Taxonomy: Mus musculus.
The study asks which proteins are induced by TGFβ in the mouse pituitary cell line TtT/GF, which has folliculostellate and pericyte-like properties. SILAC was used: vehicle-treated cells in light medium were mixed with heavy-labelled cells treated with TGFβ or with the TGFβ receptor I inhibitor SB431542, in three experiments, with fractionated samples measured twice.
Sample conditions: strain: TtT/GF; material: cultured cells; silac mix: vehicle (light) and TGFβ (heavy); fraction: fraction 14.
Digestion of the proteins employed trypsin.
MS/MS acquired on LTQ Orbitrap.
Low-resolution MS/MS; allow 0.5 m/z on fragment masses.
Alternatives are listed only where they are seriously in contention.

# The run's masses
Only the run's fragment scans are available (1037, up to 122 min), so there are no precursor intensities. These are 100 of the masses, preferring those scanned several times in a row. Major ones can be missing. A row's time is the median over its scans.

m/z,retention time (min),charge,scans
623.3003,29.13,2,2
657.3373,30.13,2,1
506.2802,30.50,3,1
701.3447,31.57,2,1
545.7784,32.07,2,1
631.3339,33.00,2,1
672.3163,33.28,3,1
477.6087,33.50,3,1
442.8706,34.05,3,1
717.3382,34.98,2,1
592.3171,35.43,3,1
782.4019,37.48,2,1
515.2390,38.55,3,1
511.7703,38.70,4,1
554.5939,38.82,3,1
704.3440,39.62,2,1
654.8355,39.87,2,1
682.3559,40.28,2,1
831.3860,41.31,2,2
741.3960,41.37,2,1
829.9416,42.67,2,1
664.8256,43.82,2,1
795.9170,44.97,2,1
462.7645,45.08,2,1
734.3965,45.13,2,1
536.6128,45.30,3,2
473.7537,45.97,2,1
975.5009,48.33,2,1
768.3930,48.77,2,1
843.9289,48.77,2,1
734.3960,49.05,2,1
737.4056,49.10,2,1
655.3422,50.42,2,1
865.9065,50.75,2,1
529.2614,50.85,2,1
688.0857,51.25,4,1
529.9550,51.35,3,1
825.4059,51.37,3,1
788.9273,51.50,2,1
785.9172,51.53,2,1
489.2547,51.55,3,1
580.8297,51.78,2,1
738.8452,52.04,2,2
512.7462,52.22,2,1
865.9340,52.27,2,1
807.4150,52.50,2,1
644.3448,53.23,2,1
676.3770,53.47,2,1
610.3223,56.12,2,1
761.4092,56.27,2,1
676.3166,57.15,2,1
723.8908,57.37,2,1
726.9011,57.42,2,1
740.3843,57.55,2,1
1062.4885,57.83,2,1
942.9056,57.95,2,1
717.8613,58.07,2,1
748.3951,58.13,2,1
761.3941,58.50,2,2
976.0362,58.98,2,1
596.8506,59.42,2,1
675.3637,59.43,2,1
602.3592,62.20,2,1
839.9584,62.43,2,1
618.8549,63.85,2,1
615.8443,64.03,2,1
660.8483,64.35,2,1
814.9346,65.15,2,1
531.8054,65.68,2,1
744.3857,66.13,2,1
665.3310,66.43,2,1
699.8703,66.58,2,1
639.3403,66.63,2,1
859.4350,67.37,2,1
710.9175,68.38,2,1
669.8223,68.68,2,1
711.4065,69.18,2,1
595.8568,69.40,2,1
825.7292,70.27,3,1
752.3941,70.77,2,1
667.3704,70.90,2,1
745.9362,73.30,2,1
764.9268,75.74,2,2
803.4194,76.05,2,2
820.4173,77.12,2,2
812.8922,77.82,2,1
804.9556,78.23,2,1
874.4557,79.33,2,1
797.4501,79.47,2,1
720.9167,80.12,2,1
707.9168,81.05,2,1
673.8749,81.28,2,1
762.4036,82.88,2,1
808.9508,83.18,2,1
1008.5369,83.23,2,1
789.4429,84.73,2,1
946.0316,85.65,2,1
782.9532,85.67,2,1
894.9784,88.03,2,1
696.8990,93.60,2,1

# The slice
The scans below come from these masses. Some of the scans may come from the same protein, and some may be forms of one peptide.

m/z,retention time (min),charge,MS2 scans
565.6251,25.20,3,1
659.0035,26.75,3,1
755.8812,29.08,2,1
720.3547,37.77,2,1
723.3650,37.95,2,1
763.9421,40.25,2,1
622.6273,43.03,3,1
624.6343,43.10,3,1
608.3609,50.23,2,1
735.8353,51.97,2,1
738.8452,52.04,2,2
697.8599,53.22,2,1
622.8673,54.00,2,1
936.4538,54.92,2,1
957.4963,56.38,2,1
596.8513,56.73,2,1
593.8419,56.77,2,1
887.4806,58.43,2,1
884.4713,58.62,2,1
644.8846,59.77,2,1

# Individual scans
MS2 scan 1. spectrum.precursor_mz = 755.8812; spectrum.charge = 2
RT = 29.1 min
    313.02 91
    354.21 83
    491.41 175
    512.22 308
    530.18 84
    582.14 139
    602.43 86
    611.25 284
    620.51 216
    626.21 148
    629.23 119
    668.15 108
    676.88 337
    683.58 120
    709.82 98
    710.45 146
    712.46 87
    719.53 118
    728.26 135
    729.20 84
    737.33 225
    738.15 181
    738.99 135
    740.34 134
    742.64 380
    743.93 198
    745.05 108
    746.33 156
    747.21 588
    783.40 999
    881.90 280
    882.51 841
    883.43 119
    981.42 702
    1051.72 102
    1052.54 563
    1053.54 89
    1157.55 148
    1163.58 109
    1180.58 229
Peak identities:
ion	m/z
b4-H2O	313.02
y4	354.21
y5 or y9++	491.41
b6-H2O	512.22
b6	530.18
b7-H2O	611.25
y6	620.51
b7	629.23
y13++	676.88
b8-H2O	710.45
y14++	712.46
b8	728.26
parent-H2O++	747.21
y7	783.40
y8	882.51
y8 13C	883.43
y9	981.42
y10	1052.54
y10 13C	1053.54
b11	1157.55
y11-NH3	1163.58
y11	1180.58
Candidate: SATAQAVVYEHGSGK(+6)
Confidence: 0.99

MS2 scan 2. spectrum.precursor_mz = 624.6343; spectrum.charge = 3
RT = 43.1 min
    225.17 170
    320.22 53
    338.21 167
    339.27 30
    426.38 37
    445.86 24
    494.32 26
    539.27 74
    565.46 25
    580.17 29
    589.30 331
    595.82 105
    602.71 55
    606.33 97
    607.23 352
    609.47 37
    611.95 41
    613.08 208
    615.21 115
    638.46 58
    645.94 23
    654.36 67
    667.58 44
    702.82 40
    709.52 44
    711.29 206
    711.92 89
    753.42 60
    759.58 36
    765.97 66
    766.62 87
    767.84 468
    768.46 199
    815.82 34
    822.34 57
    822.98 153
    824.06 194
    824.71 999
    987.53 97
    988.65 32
Peak identities:
ion	m/z
b2	225.17
b3	338.21
y4	426.38
y8++	445.86
y9++	494.32
y5	539.27
y15+++	595.82
y6	638.46
y11++	654.36
b11++	667.58
y12++	711.29
y7	753.42
y13++ or b13++	767.84
y14++	824.71
y9	987.53
y9 13C	988.65
Candidate: SHLLNC(cam)C(cam)PHDVLSGTR(+6)
Confidence: 0.99

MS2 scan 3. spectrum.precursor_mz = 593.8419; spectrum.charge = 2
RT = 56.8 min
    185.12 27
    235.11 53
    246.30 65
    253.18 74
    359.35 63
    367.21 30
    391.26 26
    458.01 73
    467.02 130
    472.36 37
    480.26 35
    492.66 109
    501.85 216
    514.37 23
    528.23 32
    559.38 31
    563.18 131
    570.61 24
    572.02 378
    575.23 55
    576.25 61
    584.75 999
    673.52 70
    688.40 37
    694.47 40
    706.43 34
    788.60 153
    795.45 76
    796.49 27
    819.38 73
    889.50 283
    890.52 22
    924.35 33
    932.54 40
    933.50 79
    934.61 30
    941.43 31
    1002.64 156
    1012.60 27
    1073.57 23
Peak identities:
ion	m/z
b2	185.12
y2	246.30
y3	359.35
y4	472.36
y9++	501.85
b5	514.37
y5	559.38
parent-H2O++	584.75
y6	673.52
y7	788.60
y8	889.50
y8 13C	890.52
y9	1002.64
b10	1012.60
Candidate: IALTDNSLIAR
Confidence: 0.99

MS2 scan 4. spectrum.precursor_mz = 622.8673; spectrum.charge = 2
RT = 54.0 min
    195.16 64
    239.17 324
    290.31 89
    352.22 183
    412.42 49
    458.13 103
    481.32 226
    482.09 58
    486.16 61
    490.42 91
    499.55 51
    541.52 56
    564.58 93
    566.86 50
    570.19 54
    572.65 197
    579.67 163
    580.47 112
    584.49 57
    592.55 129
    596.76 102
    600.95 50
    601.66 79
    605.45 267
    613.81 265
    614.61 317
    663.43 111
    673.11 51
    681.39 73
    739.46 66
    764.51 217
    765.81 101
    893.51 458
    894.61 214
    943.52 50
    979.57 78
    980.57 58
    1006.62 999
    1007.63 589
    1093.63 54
Peak identities:
ion	m/z
b2	239.17
b3	352.22
b4	481.32
b9++	490.42
y5	564.58
y10++	572.65
parent-H2O++	613.81
y6	663.43
b6	681.39
y7	764.51
y8	893.51
y8 13C	894.61
b9	979.57
b9 13C	980.57
y9	1006.62
y9 13C	1007.63
Candidate: THIETVINALK(+6)
Confidence: 0.99

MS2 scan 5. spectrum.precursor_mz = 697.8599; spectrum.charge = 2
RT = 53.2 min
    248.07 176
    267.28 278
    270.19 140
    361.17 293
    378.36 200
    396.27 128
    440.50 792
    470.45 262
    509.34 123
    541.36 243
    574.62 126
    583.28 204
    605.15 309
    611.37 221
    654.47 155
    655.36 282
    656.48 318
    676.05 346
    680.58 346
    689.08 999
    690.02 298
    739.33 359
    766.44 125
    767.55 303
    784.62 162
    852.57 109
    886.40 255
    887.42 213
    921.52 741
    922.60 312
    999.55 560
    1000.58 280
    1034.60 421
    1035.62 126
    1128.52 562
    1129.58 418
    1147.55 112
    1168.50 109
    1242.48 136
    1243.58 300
Peak identities:
ion	m/z
b2	248.07
y2	267.28
b3	361.17
y3	396.27
y4	509.34
y9++	574.62
a5	583.28
b5	611.37
y10++	654.47
y5	656.48
parent-H2O++	689.08
b6	739.33
y6-H2O	766.44
y6	784.62
b7	886.40
y7	921.52
y7 13C	922.60
b8	999.55
b8 13C	1000.58
y8	1034.60
y8 13C	1035.62
b9	1128.52
b9 13C	1129.58
y9	1147.55
b10	1242.48
Candidate: SC(cam)LLHQFIENK(+6)
Confidence: 0.99

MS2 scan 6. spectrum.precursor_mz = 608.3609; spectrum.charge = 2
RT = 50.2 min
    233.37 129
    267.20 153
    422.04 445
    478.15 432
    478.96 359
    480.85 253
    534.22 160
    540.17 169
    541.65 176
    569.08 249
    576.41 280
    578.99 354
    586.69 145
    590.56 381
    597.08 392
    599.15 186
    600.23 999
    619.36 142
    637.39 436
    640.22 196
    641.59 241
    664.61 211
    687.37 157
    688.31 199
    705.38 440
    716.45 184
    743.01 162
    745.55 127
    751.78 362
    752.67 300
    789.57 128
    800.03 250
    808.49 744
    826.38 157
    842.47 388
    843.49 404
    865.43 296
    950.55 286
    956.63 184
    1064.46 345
Peak identities:
ion	m/z
y2	267.20
y7++	422.04
y8++	478.15
y5	576.41
parent-H2O++	599.15
parent-NH3++	600.23
b5	640.22
y6-H2O	687.37
y6-NH3	688.31
y6	705.38
y7	842.47
Candidate: FLLHEPIVNK(+6)
Confidence: 0.99

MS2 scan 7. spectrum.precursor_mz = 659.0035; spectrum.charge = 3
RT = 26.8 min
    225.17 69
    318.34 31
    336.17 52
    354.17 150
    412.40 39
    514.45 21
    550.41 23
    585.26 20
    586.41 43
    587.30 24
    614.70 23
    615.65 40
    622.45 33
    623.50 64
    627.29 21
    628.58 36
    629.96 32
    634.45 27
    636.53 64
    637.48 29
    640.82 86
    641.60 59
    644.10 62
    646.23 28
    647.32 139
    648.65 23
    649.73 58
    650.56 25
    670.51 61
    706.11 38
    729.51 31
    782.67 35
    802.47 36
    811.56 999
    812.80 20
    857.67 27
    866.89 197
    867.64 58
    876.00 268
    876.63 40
Peak identities:
ion	m/z
b2	225.17
b3-H2O	336.17
b3	354.17
y3	412.40
y9++	514.45
y5	628.58
b6	636.53
b6 13C	637.48
y13++	670.51
y14++	706.11
y6	729.51
b16++	782.67
y16++	811.56
y7	857.67
y17-H2O++	866.89
y17++	876.00
Candidate: SHEPNAPGSAGIQTSEK(+6)PR(+6)
Confidence: 0.99

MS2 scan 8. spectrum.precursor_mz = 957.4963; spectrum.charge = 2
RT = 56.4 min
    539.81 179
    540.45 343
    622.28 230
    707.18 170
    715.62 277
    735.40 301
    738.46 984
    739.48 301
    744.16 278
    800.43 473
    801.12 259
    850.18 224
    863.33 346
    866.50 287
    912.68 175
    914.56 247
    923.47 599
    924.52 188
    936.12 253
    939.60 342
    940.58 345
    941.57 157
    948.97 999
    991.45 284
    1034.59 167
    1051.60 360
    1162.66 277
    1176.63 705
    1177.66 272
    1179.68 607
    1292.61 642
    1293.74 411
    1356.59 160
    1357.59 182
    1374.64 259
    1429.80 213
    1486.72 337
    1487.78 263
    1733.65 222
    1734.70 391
Peak identities:
ion	m/z
y4	540.45
b6	622.28
y13++	715.62
b7	735.40
y6	738.46
y6 13C	739.48
y14++	744.16
y15++	800.43
y16++	850.18
b8	863.33
y8	866.50
y9	923.47
y9 13C	924.52
parent-H2O++	948.97
b9	991.45
y10-NH3	1034.59
y10	1051.60
y11-NH3	1162.66
b12	1176.63
b12 13C	1177.66
y11	1179.68
y12	1292.61
y12 13C	1293.74
b14-H2O	1356.59
b14-NH3	1357.59
b14	1374.64
y13	1429.80
y14	1486.72
y14 13C	1487.78
b17	1733.65
Candidate: TNVLGHLQQGGAPTPFDR(+6)
Confidence: 0.99

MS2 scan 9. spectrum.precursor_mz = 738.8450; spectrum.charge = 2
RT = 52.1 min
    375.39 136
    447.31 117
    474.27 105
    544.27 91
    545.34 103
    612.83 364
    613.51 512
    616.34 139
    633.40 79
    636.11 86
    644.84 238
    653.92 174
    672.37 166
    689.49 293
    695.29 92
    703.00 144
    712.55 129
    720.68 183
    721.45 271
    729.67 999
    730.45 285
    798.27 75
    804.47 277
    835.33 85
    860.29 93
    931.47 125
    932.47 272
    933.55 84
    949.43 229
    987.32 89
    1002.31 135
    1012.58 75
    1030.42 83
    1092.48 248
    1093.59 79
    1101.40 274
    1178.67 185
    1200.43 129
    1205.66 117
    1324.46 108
Peak identities:
ion	m/z
y3	447.31
y4-NH3	616.34
y4	633.40
y10++	653.92
b7-NH3	712.55
y6	835.33
y7-H2O	931.47
y7-NH3	932.47
y7-NH3 13C	933.55
y7	949.43
b9-H2O	1012.58
b9	1030.42
y9	1178.67
b11	1324.46
Candidate: GLQTQNSDWYMK(+6)
Confidence: 0.99

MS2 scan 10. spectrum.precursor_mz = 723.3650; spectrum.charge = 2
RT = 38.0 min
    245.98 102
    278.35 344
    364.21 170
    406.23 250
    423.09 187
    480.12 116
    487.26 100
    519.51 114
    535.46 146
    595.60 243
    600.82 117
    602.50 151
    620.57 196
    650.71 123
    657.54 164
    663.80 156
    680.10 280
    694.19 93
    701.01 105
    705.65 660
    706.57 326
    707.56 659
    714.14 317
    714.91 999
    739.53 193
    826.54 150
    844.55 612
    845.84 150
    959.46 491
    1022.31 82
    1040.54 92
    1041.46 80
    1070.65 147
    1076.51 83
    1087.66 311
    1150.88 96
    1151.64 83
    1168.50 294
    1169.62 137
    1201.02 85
Peak identities:
ion	m/z
b2	245.98
y2	278.35
y3	406.23
y7++	423.09
b4	487.26
y4	519.51
b5 or y5-H2O	602.50
y5	620.57
y6	707.56
parent-H2O++	714.14
b6	739.53
b7	826.54
y7	844.55
y8	959.46
b9	1040.54
y9-NH3	1070.65
y9	1087.66
b10	1168.50
b10 13C	1169.62
y10	1201.02
Candidate: MNLQDHSTLQPR(+6)
Confidence: 0.99

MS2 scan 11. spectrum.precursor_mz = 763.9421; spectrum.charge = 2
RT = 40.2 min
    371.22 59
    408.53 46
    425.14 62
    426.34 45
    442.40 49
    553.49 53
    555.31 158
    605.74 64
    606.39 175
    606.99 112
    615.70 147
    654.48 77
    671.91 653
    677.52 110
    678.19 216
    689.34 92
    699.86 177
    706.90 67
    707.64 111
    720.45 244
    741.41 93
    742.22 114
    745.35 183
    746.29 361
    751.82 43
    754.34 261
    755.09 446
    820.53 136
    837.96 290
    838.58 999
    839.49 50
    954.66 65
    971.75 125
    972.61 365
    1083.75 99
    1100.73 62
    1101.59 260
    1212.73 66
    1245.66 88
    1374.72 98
Peak identities:
ion	m/z
y7++	371.22
y5	553.49
b5	555.31
y11-H2O++	606.39
y6	654.48
y12++	671.91
b6	689.34
y13++	707.64
y7	741.41
parent-H2O++	755.09
y8-H2O	820.53
y8	838.58
y8 13C	839.49
y9-H2O	954.66
y9	972.61
y10	1101.59
y11-NH3	1212.73
b12	1245.66
b13	1374.72
Candidate: LALQEK(+6)PSTGTLEK(+6)
Confidence: 0.99

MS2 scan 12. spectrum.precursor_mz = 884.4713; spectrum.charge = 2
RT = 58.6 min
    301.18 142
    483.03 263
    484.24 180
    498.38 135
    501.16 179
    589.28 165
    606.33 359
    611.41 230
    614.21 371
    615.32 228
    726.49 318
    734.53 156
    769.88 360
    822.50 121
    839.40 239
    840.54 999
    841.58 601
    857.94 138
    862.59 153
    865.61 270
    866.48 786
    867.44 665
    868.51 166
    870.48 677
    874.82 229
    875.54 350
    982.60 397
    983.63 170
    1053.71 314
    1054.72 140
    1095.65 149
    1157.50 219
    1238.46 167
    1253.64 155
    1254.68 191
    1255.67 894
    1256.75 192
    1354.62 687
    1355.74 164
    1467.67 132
Peak identities:
ion	m/z
b3	301.18
y4	498.38
y5	611.41
y6	726.49
y12++	734.53
y13++	769.88
y7-NH3	822.50
y7	839.40
parent-H2O++	875.54
y9	1095.65
b10	1157.50
y10-NH3	1238.46
b11-NH3	1253.64
y10	1255.67
y10 13C	1256.75
y11	1354.62
y11 13C	1355.74
y12	1467.67
Candidate: TQAIVC(cam)QQLDLTHLK
Confidence: 0.99

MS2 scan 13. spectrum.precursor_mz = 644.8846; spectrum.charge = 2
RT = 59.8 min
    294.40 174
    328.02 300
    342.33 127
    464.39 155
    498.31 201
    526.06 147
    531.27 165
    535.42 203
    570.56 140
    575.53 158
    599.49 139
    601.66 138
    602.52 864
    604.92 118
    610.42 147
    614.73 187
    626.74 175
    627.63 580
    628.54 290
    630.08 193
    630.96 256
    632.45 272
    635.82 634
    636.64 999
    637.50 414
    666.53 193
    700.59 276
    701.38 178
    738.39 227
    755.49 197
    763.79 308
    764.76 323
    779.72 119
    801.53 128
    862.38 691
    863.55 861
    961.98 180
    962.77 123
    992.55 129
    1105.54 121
Peak identities:
ion	m/z
y2	294.40
b3	328.02
y4	464.39
a5	498.31
y10++	531.27
y5	535.42
y6-NH3	632.45
parent-H2O++	635.82
y7	763.79
y8	862.38
Candidate: IDVVVNNAGILR(+6)
Confidence: 0.99

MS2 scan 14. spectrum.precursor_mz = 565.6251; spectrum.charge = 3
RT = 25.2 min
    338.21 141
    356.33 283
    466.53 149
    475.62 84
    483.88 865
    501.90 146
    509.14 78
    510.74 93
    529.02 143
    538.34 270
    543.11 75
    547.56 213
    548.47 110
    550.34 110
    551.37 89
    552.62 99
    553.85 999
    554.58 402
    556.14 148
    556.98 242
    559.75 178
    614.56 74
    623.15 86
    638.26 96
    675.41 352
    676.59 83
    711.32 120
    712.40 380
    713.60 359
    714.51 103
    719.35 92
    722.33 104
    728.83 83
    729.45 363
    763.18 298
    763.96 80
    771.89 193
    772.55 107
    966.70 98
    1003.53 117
Peak identities:
ion	m/z
y6++	338.21
y8++	483.88
b8-H2O++	501.90
b13-H2O+++	509.14
b8++	510.74
y5	538.34
parent-H2O+++	559.75
b10++	623.15
y11++	638.26
y6	675.41
y6 13C	676.59
b6-H2O	711.32
b6-NH3	712.40
y12++	719.35
b12++	722.33
b6	729.45
b13++	771.89
y8	966.70
Candidate: QER(+6)PPDYQHSAQVK(+6)
Confidence: 0.99

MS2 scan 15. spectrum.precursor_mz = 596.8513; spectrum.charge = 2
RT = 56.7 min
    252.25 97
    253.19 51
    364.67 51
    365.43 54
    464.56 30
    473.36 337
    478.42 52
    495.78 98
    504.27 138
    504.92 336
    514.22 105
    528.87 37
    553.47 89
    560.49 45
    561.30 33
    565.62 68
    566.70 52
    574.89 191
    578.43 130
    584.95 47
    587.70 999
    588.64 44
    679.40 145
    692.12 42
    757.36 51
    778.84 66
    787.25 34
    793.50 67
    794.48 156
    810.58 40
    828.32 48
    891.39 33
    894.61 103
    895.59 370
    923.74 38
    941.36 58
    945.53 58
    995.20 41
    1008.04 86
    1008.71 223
Relative to scan 3, this peptide measures about 6.02 Da heavier. Shared peaks include that scan's b5. Shifted by that mass: scan 3's y2 to 252.25, y3 to 365.43, y4 to 478.42, y5 to 565.62, y6 to 679.40.
Peak identities:
ion	m/z
y2	252.25
y3	365.43
y4	478.42
y9-H2O++	495.78
y9++	504.92
b5	514.22
y5	565.62
parent-H2O++	587.70
y6	679.40
y7	794.48
b8-H2O	810.58
b8	828.32
y8	895.59
b9-H2O	923.74
y9	1008.71
Candidate: IALTDNSLIAR(+6)
Confidence: 0.99

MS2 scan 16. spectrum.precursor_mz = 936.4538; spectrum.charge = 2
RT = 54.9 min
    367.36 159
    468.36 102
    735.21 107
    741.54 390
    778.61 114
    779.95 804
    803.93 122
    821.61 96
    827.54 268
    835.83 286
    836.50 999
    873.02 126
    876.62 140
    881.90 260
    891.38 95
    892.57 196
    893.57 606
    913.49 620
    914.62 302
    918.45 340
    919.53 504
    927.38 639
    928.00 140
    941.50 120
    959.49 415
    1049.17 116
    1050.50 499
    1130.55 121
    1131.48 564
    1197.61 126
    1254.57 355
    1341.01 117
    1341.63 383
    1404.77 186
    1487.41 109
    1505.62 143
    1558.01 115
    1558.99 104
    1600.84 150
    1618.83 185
Peak identities:
ion	m/z
y3	367.36
y4	468.36
y6	741.54
y14++	779.95
y15-H2O++	827.54
y15++	836.50
y8	913.49
y8 13C	914.62
parent-H2O++	927.38
b9-H2O	941.50
b9	959.49
y9	1050.50
b11	1131.48
y10	1197.61
y11	1254.57
y12	1341.63
b13	1404.77
b14	1505.62
b15-H2O	1600.84
b15	1618.83
Candidate: TVIGC(cam)SGFHGDC(cam)LTLTK(+6)
Confidence: 0.99

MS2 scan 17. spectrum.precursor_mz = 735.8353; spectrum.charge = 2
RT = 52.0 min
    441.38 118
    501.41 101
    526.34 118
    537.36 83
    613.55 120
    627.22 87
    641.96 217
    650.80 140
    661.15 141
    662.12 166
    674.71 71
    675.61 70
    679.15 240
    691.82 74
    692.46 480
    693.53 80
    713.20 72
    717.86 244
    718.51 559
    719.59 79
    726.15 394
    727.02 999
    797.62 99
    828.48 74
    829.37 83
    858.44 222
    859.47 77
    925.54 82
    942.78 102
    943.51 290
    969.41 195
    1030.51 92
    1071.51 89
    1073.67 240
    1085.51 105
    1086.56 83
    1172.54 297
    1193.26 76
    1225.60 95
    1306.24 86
Compared with scan 9, the neutral mass is about 6.02 Da lighter. Recurring here: scan 9's b9. Shifted by that mass: that scan's y3 to 441.38, y4 to 627.22, y6 to 829.37, y7 to 943.51, y9 to 1172.54.
Peak identities:
ion	m/z
y3	441.38
y4	627.22
y10-H2O++	641.96
y10++	650.80
parent-H2O++	727.02
y6	829.37
y7	943.51
b9	1030.51
y8	1071.51
y9	1172.54
Candidate: GLQTQNSDWYMK
Confidence: 0.99

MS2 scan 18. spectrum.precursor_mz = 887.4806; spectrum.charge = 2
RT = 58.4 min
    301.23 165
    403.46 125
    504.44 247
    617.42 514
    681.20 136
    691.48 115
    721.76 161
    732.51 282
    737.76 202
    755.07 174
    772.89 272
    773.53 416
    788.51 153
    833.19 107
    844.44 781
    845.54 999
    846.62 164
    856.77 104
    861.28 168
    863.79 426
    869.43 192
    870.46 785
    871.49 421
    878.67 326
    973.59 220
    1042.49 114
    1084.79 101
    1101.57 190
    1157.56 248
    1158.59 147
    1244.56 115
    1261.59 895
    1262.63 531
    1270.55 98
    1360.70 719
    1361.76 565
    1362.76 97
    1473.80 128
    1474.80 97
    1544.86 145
Relative to scan 12, the neutral mass is about 6.02 Da heavier. Shared peaks include that scan's b3 and b10. Moved by the same mass: scan 12's y4 to 504.44, y5 to 617.42, y6 to 732.51, y7 to 845.54, y9 to 1101.57.
Peak identities:
ion	m/z
b3	301.23
y3	403.46
y4	504.44
y5	617.42
y11++	681.20
y6	732.51
y12++	737.76
b13++	755.07
y13++	772.89
y7	845.54
y7 13C	846.62
parent-H2O++	878.67
y8	973.59
b9	1042.49
y9	1101.57
b10	1157.56
b10 13C	1158.59
y10-NH3	1244.56
y10	1261.59
y10 13C	1262.63
b11	1270.55
y11	1360.70
y11 13C	1361.76
y12	1473.80
y12 13C	1474.80
y13	1544.86
Candidate: TQAIVC(cam)QQLDLTHLK(+6)
Confidence: 0.99

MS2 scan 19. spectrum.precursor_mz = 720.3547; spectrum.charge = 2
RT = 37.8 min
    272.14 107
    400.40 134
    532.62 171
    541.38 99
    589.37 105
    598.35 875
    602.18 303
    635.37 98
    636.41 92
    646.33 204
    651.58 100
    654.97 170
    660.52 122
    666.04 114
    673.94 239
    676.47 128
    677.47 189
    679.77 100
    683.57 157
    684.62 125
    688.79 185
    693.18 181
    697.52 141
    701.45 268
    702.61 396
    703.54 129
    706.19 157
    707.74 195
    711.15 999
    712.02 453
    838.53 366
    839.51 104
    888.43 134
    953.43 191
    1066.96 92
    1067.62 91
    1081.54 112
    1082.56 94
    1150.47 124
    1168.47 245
Relative to scan 10, this peptide measures about 6.02 Da lighter. The peaks in common include that scan's b10. Shifted by that mass: that scan's y2 to 272.14, y3 to 400.40, y6 to 701.45, y7 to 838.53, y8 to 953.43.
Peak identities:
ion	m/z
y2	272.14
y3	400.40
y9++	541.38
b5	602.18
y11++	654.97
y6	701.45
parent-H2O++	711.15
y7	838.53
y7 13C	839.51
y8	953.43
y9	1081.54
y9 13C	1082.56
b10-H2O	1150.47
b10	1168.47
Candidate: MNLQDHSTLQPR
Confidence: 0.98

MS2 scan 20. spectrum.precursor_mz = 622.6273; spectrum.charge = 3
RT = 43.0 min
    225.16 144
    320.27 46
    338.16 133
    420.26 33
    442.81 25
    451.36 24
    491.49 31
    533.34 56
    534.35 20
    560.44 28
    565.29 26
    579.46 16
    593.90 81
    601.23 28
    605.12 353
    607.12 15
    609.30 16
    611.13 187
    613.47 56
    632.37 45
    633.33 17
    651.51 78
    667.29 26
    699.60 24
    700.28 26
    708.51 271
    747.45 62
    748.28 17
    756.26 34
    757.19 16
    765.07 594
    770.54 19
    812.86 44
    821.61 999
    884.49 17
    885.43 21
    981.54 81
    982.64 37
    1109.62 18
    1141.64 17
Compared with scan 2, this peptide measures about 6.02 Da lighter. The peaks in common include scan 2's b2, b3 and b11++. Shifted by that mass, divided by the ion's charge: that scan's y4 to 420.26, y5 to 533.34, y6 to 632.37, y7 to 747.45, y8++ to 442.81.
Peak identities:
ion	m/z
b2	225.16
b3-H2O	320.27
b3	338.16
y4	420.26
y8++	442.81
b4	451.36
y9++	491.49
y5	533.34
y5 13C	534.35
b9++	560.44
b5	565.29
y15+++	593.90
y6	632.37
y6 13C	633.33
y11++	651.51
b11++	667.29
y12++	708.51
y7	747.45
y7 13C	748.28
y13++	765.07
y14++	821.61
y8	884.49
b7	885.43
y9	981.54
y9 13C	982.64
y10	1141.64
Candidate: SHLLNC(cam)C(cam)PHDVLSGTR
Confidence: 0.99

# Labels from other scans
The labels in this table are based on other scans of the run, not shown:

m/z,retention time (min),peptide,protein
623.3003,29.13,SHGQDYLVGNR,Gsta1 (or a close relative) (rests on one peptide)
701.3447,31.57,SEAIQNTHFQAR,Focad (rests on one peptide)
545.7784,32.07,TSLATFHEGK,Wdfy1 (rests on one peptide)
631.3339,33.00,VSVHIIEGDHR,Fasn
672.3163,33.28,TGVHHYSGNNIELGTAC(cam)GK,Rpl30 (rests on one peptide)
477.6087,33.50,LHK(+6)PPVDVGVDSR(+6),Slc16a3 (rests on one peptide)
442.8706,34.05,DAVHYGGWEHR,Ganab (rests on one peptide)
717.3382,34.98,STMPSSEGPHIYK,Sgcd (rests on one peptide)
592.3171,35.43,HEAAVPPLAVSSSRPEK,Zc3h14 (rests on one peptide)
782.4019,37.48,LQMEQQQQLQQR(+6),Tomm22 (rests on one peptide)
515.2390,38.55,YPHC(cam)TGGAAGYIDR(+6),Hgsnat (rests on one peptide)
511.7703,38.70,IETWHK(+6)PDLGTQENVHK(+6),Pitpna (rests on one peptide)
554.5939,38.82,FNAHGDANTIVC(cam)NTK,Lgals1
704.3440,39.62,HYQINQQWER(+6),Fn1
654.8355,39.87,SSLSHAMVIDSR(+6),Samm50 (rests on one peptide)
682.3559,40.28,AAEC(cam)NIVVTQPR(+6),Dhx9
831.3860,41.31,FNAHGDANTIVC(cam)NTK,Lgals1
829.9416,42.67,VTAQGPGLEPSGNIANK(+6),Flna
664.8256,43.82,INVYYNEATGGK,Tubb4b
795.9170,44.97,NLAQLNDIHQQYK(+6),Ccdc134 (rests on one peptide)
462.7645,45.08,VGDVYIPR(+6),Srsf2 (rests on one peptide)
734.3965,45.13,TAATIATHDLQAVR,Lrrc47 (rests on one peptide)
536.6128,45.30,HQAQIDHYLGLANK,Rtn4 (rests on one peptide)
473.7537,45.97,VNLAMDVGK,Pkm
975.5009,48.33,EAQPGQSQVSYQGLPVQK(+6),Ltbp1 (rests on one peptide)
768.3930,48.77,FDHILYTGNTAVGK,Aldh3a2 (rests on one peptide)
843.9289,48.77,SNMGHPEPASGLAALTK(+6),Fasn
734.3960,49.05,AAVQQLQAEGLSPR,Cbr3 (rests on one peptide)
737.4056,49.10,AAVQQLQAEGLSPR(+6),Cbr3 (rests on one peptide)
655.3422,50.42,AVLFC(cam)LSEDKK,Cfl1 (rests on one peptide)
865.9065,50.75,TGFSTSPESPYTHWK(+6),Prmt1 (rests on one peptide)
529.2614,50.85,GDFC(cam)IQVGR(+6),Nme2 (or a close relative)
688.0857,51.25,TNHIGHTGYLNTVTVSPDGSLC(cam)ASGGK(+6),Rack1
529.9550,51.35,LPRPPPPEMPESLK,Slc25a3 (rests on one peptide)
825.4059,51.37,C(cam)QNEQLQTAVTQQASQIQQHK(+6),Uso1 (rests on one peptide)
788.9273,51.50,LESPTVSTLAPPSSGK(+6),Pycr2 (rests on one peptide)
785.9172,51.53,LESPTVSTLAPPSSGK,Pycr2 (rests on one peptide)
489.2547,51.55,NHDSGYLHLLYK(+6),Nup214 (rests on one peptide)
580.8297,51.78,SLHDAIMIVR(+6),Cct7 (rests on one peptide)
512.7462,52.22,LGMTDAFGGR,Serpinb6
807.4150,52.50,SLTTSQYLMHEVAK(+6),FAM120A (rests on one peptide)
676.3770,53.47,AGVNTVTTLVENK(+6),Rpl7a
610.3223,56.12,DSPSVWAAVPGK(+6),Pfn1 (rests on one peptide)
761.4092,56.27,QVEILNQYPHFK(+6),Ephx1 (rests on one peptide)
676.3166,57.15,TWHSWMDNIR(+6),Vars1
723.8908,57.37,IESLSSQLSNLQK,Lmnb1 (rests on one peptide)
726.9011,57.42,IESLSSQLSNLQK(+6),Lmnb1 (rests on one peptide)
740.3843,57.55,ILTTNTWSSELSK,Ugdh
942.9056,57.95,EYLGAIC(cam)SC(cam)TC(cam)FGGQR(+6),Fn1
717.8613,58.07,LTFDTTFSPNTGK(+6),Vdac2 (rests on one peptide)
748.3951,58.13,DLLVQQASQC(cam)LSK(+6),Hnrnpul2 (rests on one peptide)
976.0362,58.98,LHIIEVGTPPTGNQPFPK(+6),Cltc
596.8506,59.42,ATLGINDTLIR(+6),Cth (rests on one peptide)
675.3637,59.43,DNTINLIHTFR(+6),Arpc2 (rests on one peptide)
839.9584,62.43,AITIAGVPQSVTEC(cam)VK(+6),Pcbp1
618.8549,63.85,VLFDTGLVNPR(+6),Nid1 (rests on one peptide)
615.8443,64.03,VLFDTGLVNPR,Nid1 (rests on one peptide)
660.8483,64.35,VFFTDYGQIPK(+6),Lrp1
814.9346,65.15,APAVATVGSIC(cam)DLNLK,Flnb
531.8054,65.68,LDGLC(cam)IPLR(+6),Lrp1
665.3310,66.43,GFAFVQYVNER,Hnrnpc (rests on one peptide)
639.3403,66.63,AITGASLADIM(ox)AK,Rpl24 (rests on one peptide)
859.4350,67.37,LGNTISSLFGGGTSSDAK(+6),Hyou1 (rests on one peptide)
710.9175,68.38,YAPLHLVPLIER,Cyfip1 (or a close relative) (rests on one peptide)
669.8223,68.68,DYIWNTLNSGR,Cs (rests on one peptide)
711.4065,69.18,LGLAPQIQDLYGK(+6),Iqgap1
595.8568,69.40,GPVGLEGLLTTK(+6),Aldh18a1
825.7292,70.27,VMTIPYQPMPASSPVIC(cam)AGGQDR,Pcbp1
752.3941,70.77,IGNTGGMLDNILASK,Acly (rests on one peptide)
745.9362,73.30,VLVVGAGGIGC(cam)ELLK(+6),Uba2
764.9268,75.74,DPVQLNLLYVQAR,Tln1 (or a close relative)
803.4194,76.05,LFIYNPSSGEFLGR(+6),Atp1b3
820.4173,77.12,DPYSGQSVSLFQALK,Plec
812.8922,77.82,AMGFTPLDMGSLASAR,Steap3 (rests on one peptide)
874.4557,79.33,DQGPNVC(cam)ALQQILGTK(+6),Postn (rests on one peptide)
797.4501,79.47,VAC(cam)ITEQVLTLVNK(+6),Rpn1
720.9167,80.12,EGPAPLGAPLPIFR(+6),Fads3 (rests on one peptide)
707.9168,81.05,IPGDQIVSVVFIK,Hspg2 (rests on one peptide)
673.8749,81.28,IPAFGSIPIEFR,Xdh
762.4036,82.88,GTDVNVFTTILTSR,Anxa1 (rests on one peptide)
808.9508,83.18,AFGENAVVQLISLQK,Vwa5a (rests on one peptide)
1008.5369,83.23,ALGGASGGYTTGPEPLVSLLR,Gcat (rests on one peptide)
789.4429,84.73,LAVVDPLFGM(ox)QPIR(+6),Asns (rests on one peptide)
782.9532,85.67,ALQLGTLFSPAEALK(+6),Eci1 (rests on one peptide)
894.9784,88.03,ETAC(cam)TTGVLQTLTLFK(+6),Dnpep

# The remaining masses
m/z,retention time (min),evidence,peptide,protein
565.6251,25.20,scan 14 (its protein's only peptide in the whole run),QER(+6)PPDYQHSAQVK(+6),Esyt2 (rests on one peptide)
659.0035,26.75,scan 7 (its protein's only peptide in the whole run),SHEPNAPGSAGIQTSEK(+6)PR(+6),Mideas (rests on one peptide)
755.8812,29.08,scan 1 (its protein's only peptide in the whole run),SATAQAVVYEHGSGK(+6),Mrps9 (rests on one peptide)
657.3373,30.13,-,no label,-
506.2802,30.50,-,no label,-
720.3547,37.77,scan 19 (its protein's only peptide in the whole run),MNLQDHSTLQPR,Phldb2 (rests on one peptide)
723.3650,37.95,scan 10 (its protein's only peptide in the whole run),MNLQDHSTLQPR(+6),Phldb2 (rests on one peptide)
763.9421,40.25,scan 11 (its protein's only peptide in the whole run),LALQEK(+6)PSTGTLEK(+6),Gpc1 (rests on one peptide)
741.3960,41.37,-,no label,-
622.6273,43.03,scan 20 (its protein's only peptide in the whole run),SHLLNC(cam)C(cam)PHDVLSGTR,Luc7l2 (rests on one peptide)
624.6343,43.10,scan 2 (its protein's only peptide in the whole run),SHLLNC(cam)C(cam)PHDVLSGTR(+6),Luc7l2 (rests on one peptide)
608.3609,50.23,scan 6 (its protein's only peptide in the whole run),FLLHEPIVNK(+6),Pes1 (rests on one peptide)
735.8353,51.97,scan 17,GLQTQNSDWYMK,Iqgap1
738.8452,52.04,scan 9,GLQTQNSDWYMK(+6),Iqgap1
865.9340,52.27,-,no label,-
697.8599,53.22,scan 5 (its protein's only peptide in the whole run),SC(cam)LLHQFIENK(+6),Rab4b (rests on one peptide)
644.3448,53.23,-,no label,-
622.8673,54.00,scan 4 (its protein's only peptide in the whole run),THIETVINALK(+6),Ap2a2 (rests on one peptide)
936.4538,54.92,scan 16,TVIGC(cam)SGFHGDC(cam)LTLTK(+6),Psmb1
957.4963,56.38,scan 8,TNVLGHLQQGGAPTPFDR(+6),Pfkl
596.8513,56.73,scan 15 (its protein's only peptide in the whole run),IALTDNSLIAR(+6),Rpl7 (rests on one peptide)
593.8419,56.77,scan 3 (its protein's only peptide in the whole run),IALTDNSLIAR,Rpl7 (rests on one peptide)
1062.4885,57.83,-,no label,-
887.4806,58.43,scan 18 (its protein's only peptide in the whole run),TQAIVC(cam)QQLDLTHLK(+6),Abce1 (rests on one peptide)
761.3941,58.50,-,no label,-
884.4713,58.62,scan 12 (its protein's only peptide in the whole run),TQAIVC(cam)QQLDLTHLK,Abce1 (rests on one peptide)
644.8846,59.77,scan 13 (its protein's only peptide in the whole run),IDVVVNNAGILR(+6),Hsd17b4 (rests on one peptide)
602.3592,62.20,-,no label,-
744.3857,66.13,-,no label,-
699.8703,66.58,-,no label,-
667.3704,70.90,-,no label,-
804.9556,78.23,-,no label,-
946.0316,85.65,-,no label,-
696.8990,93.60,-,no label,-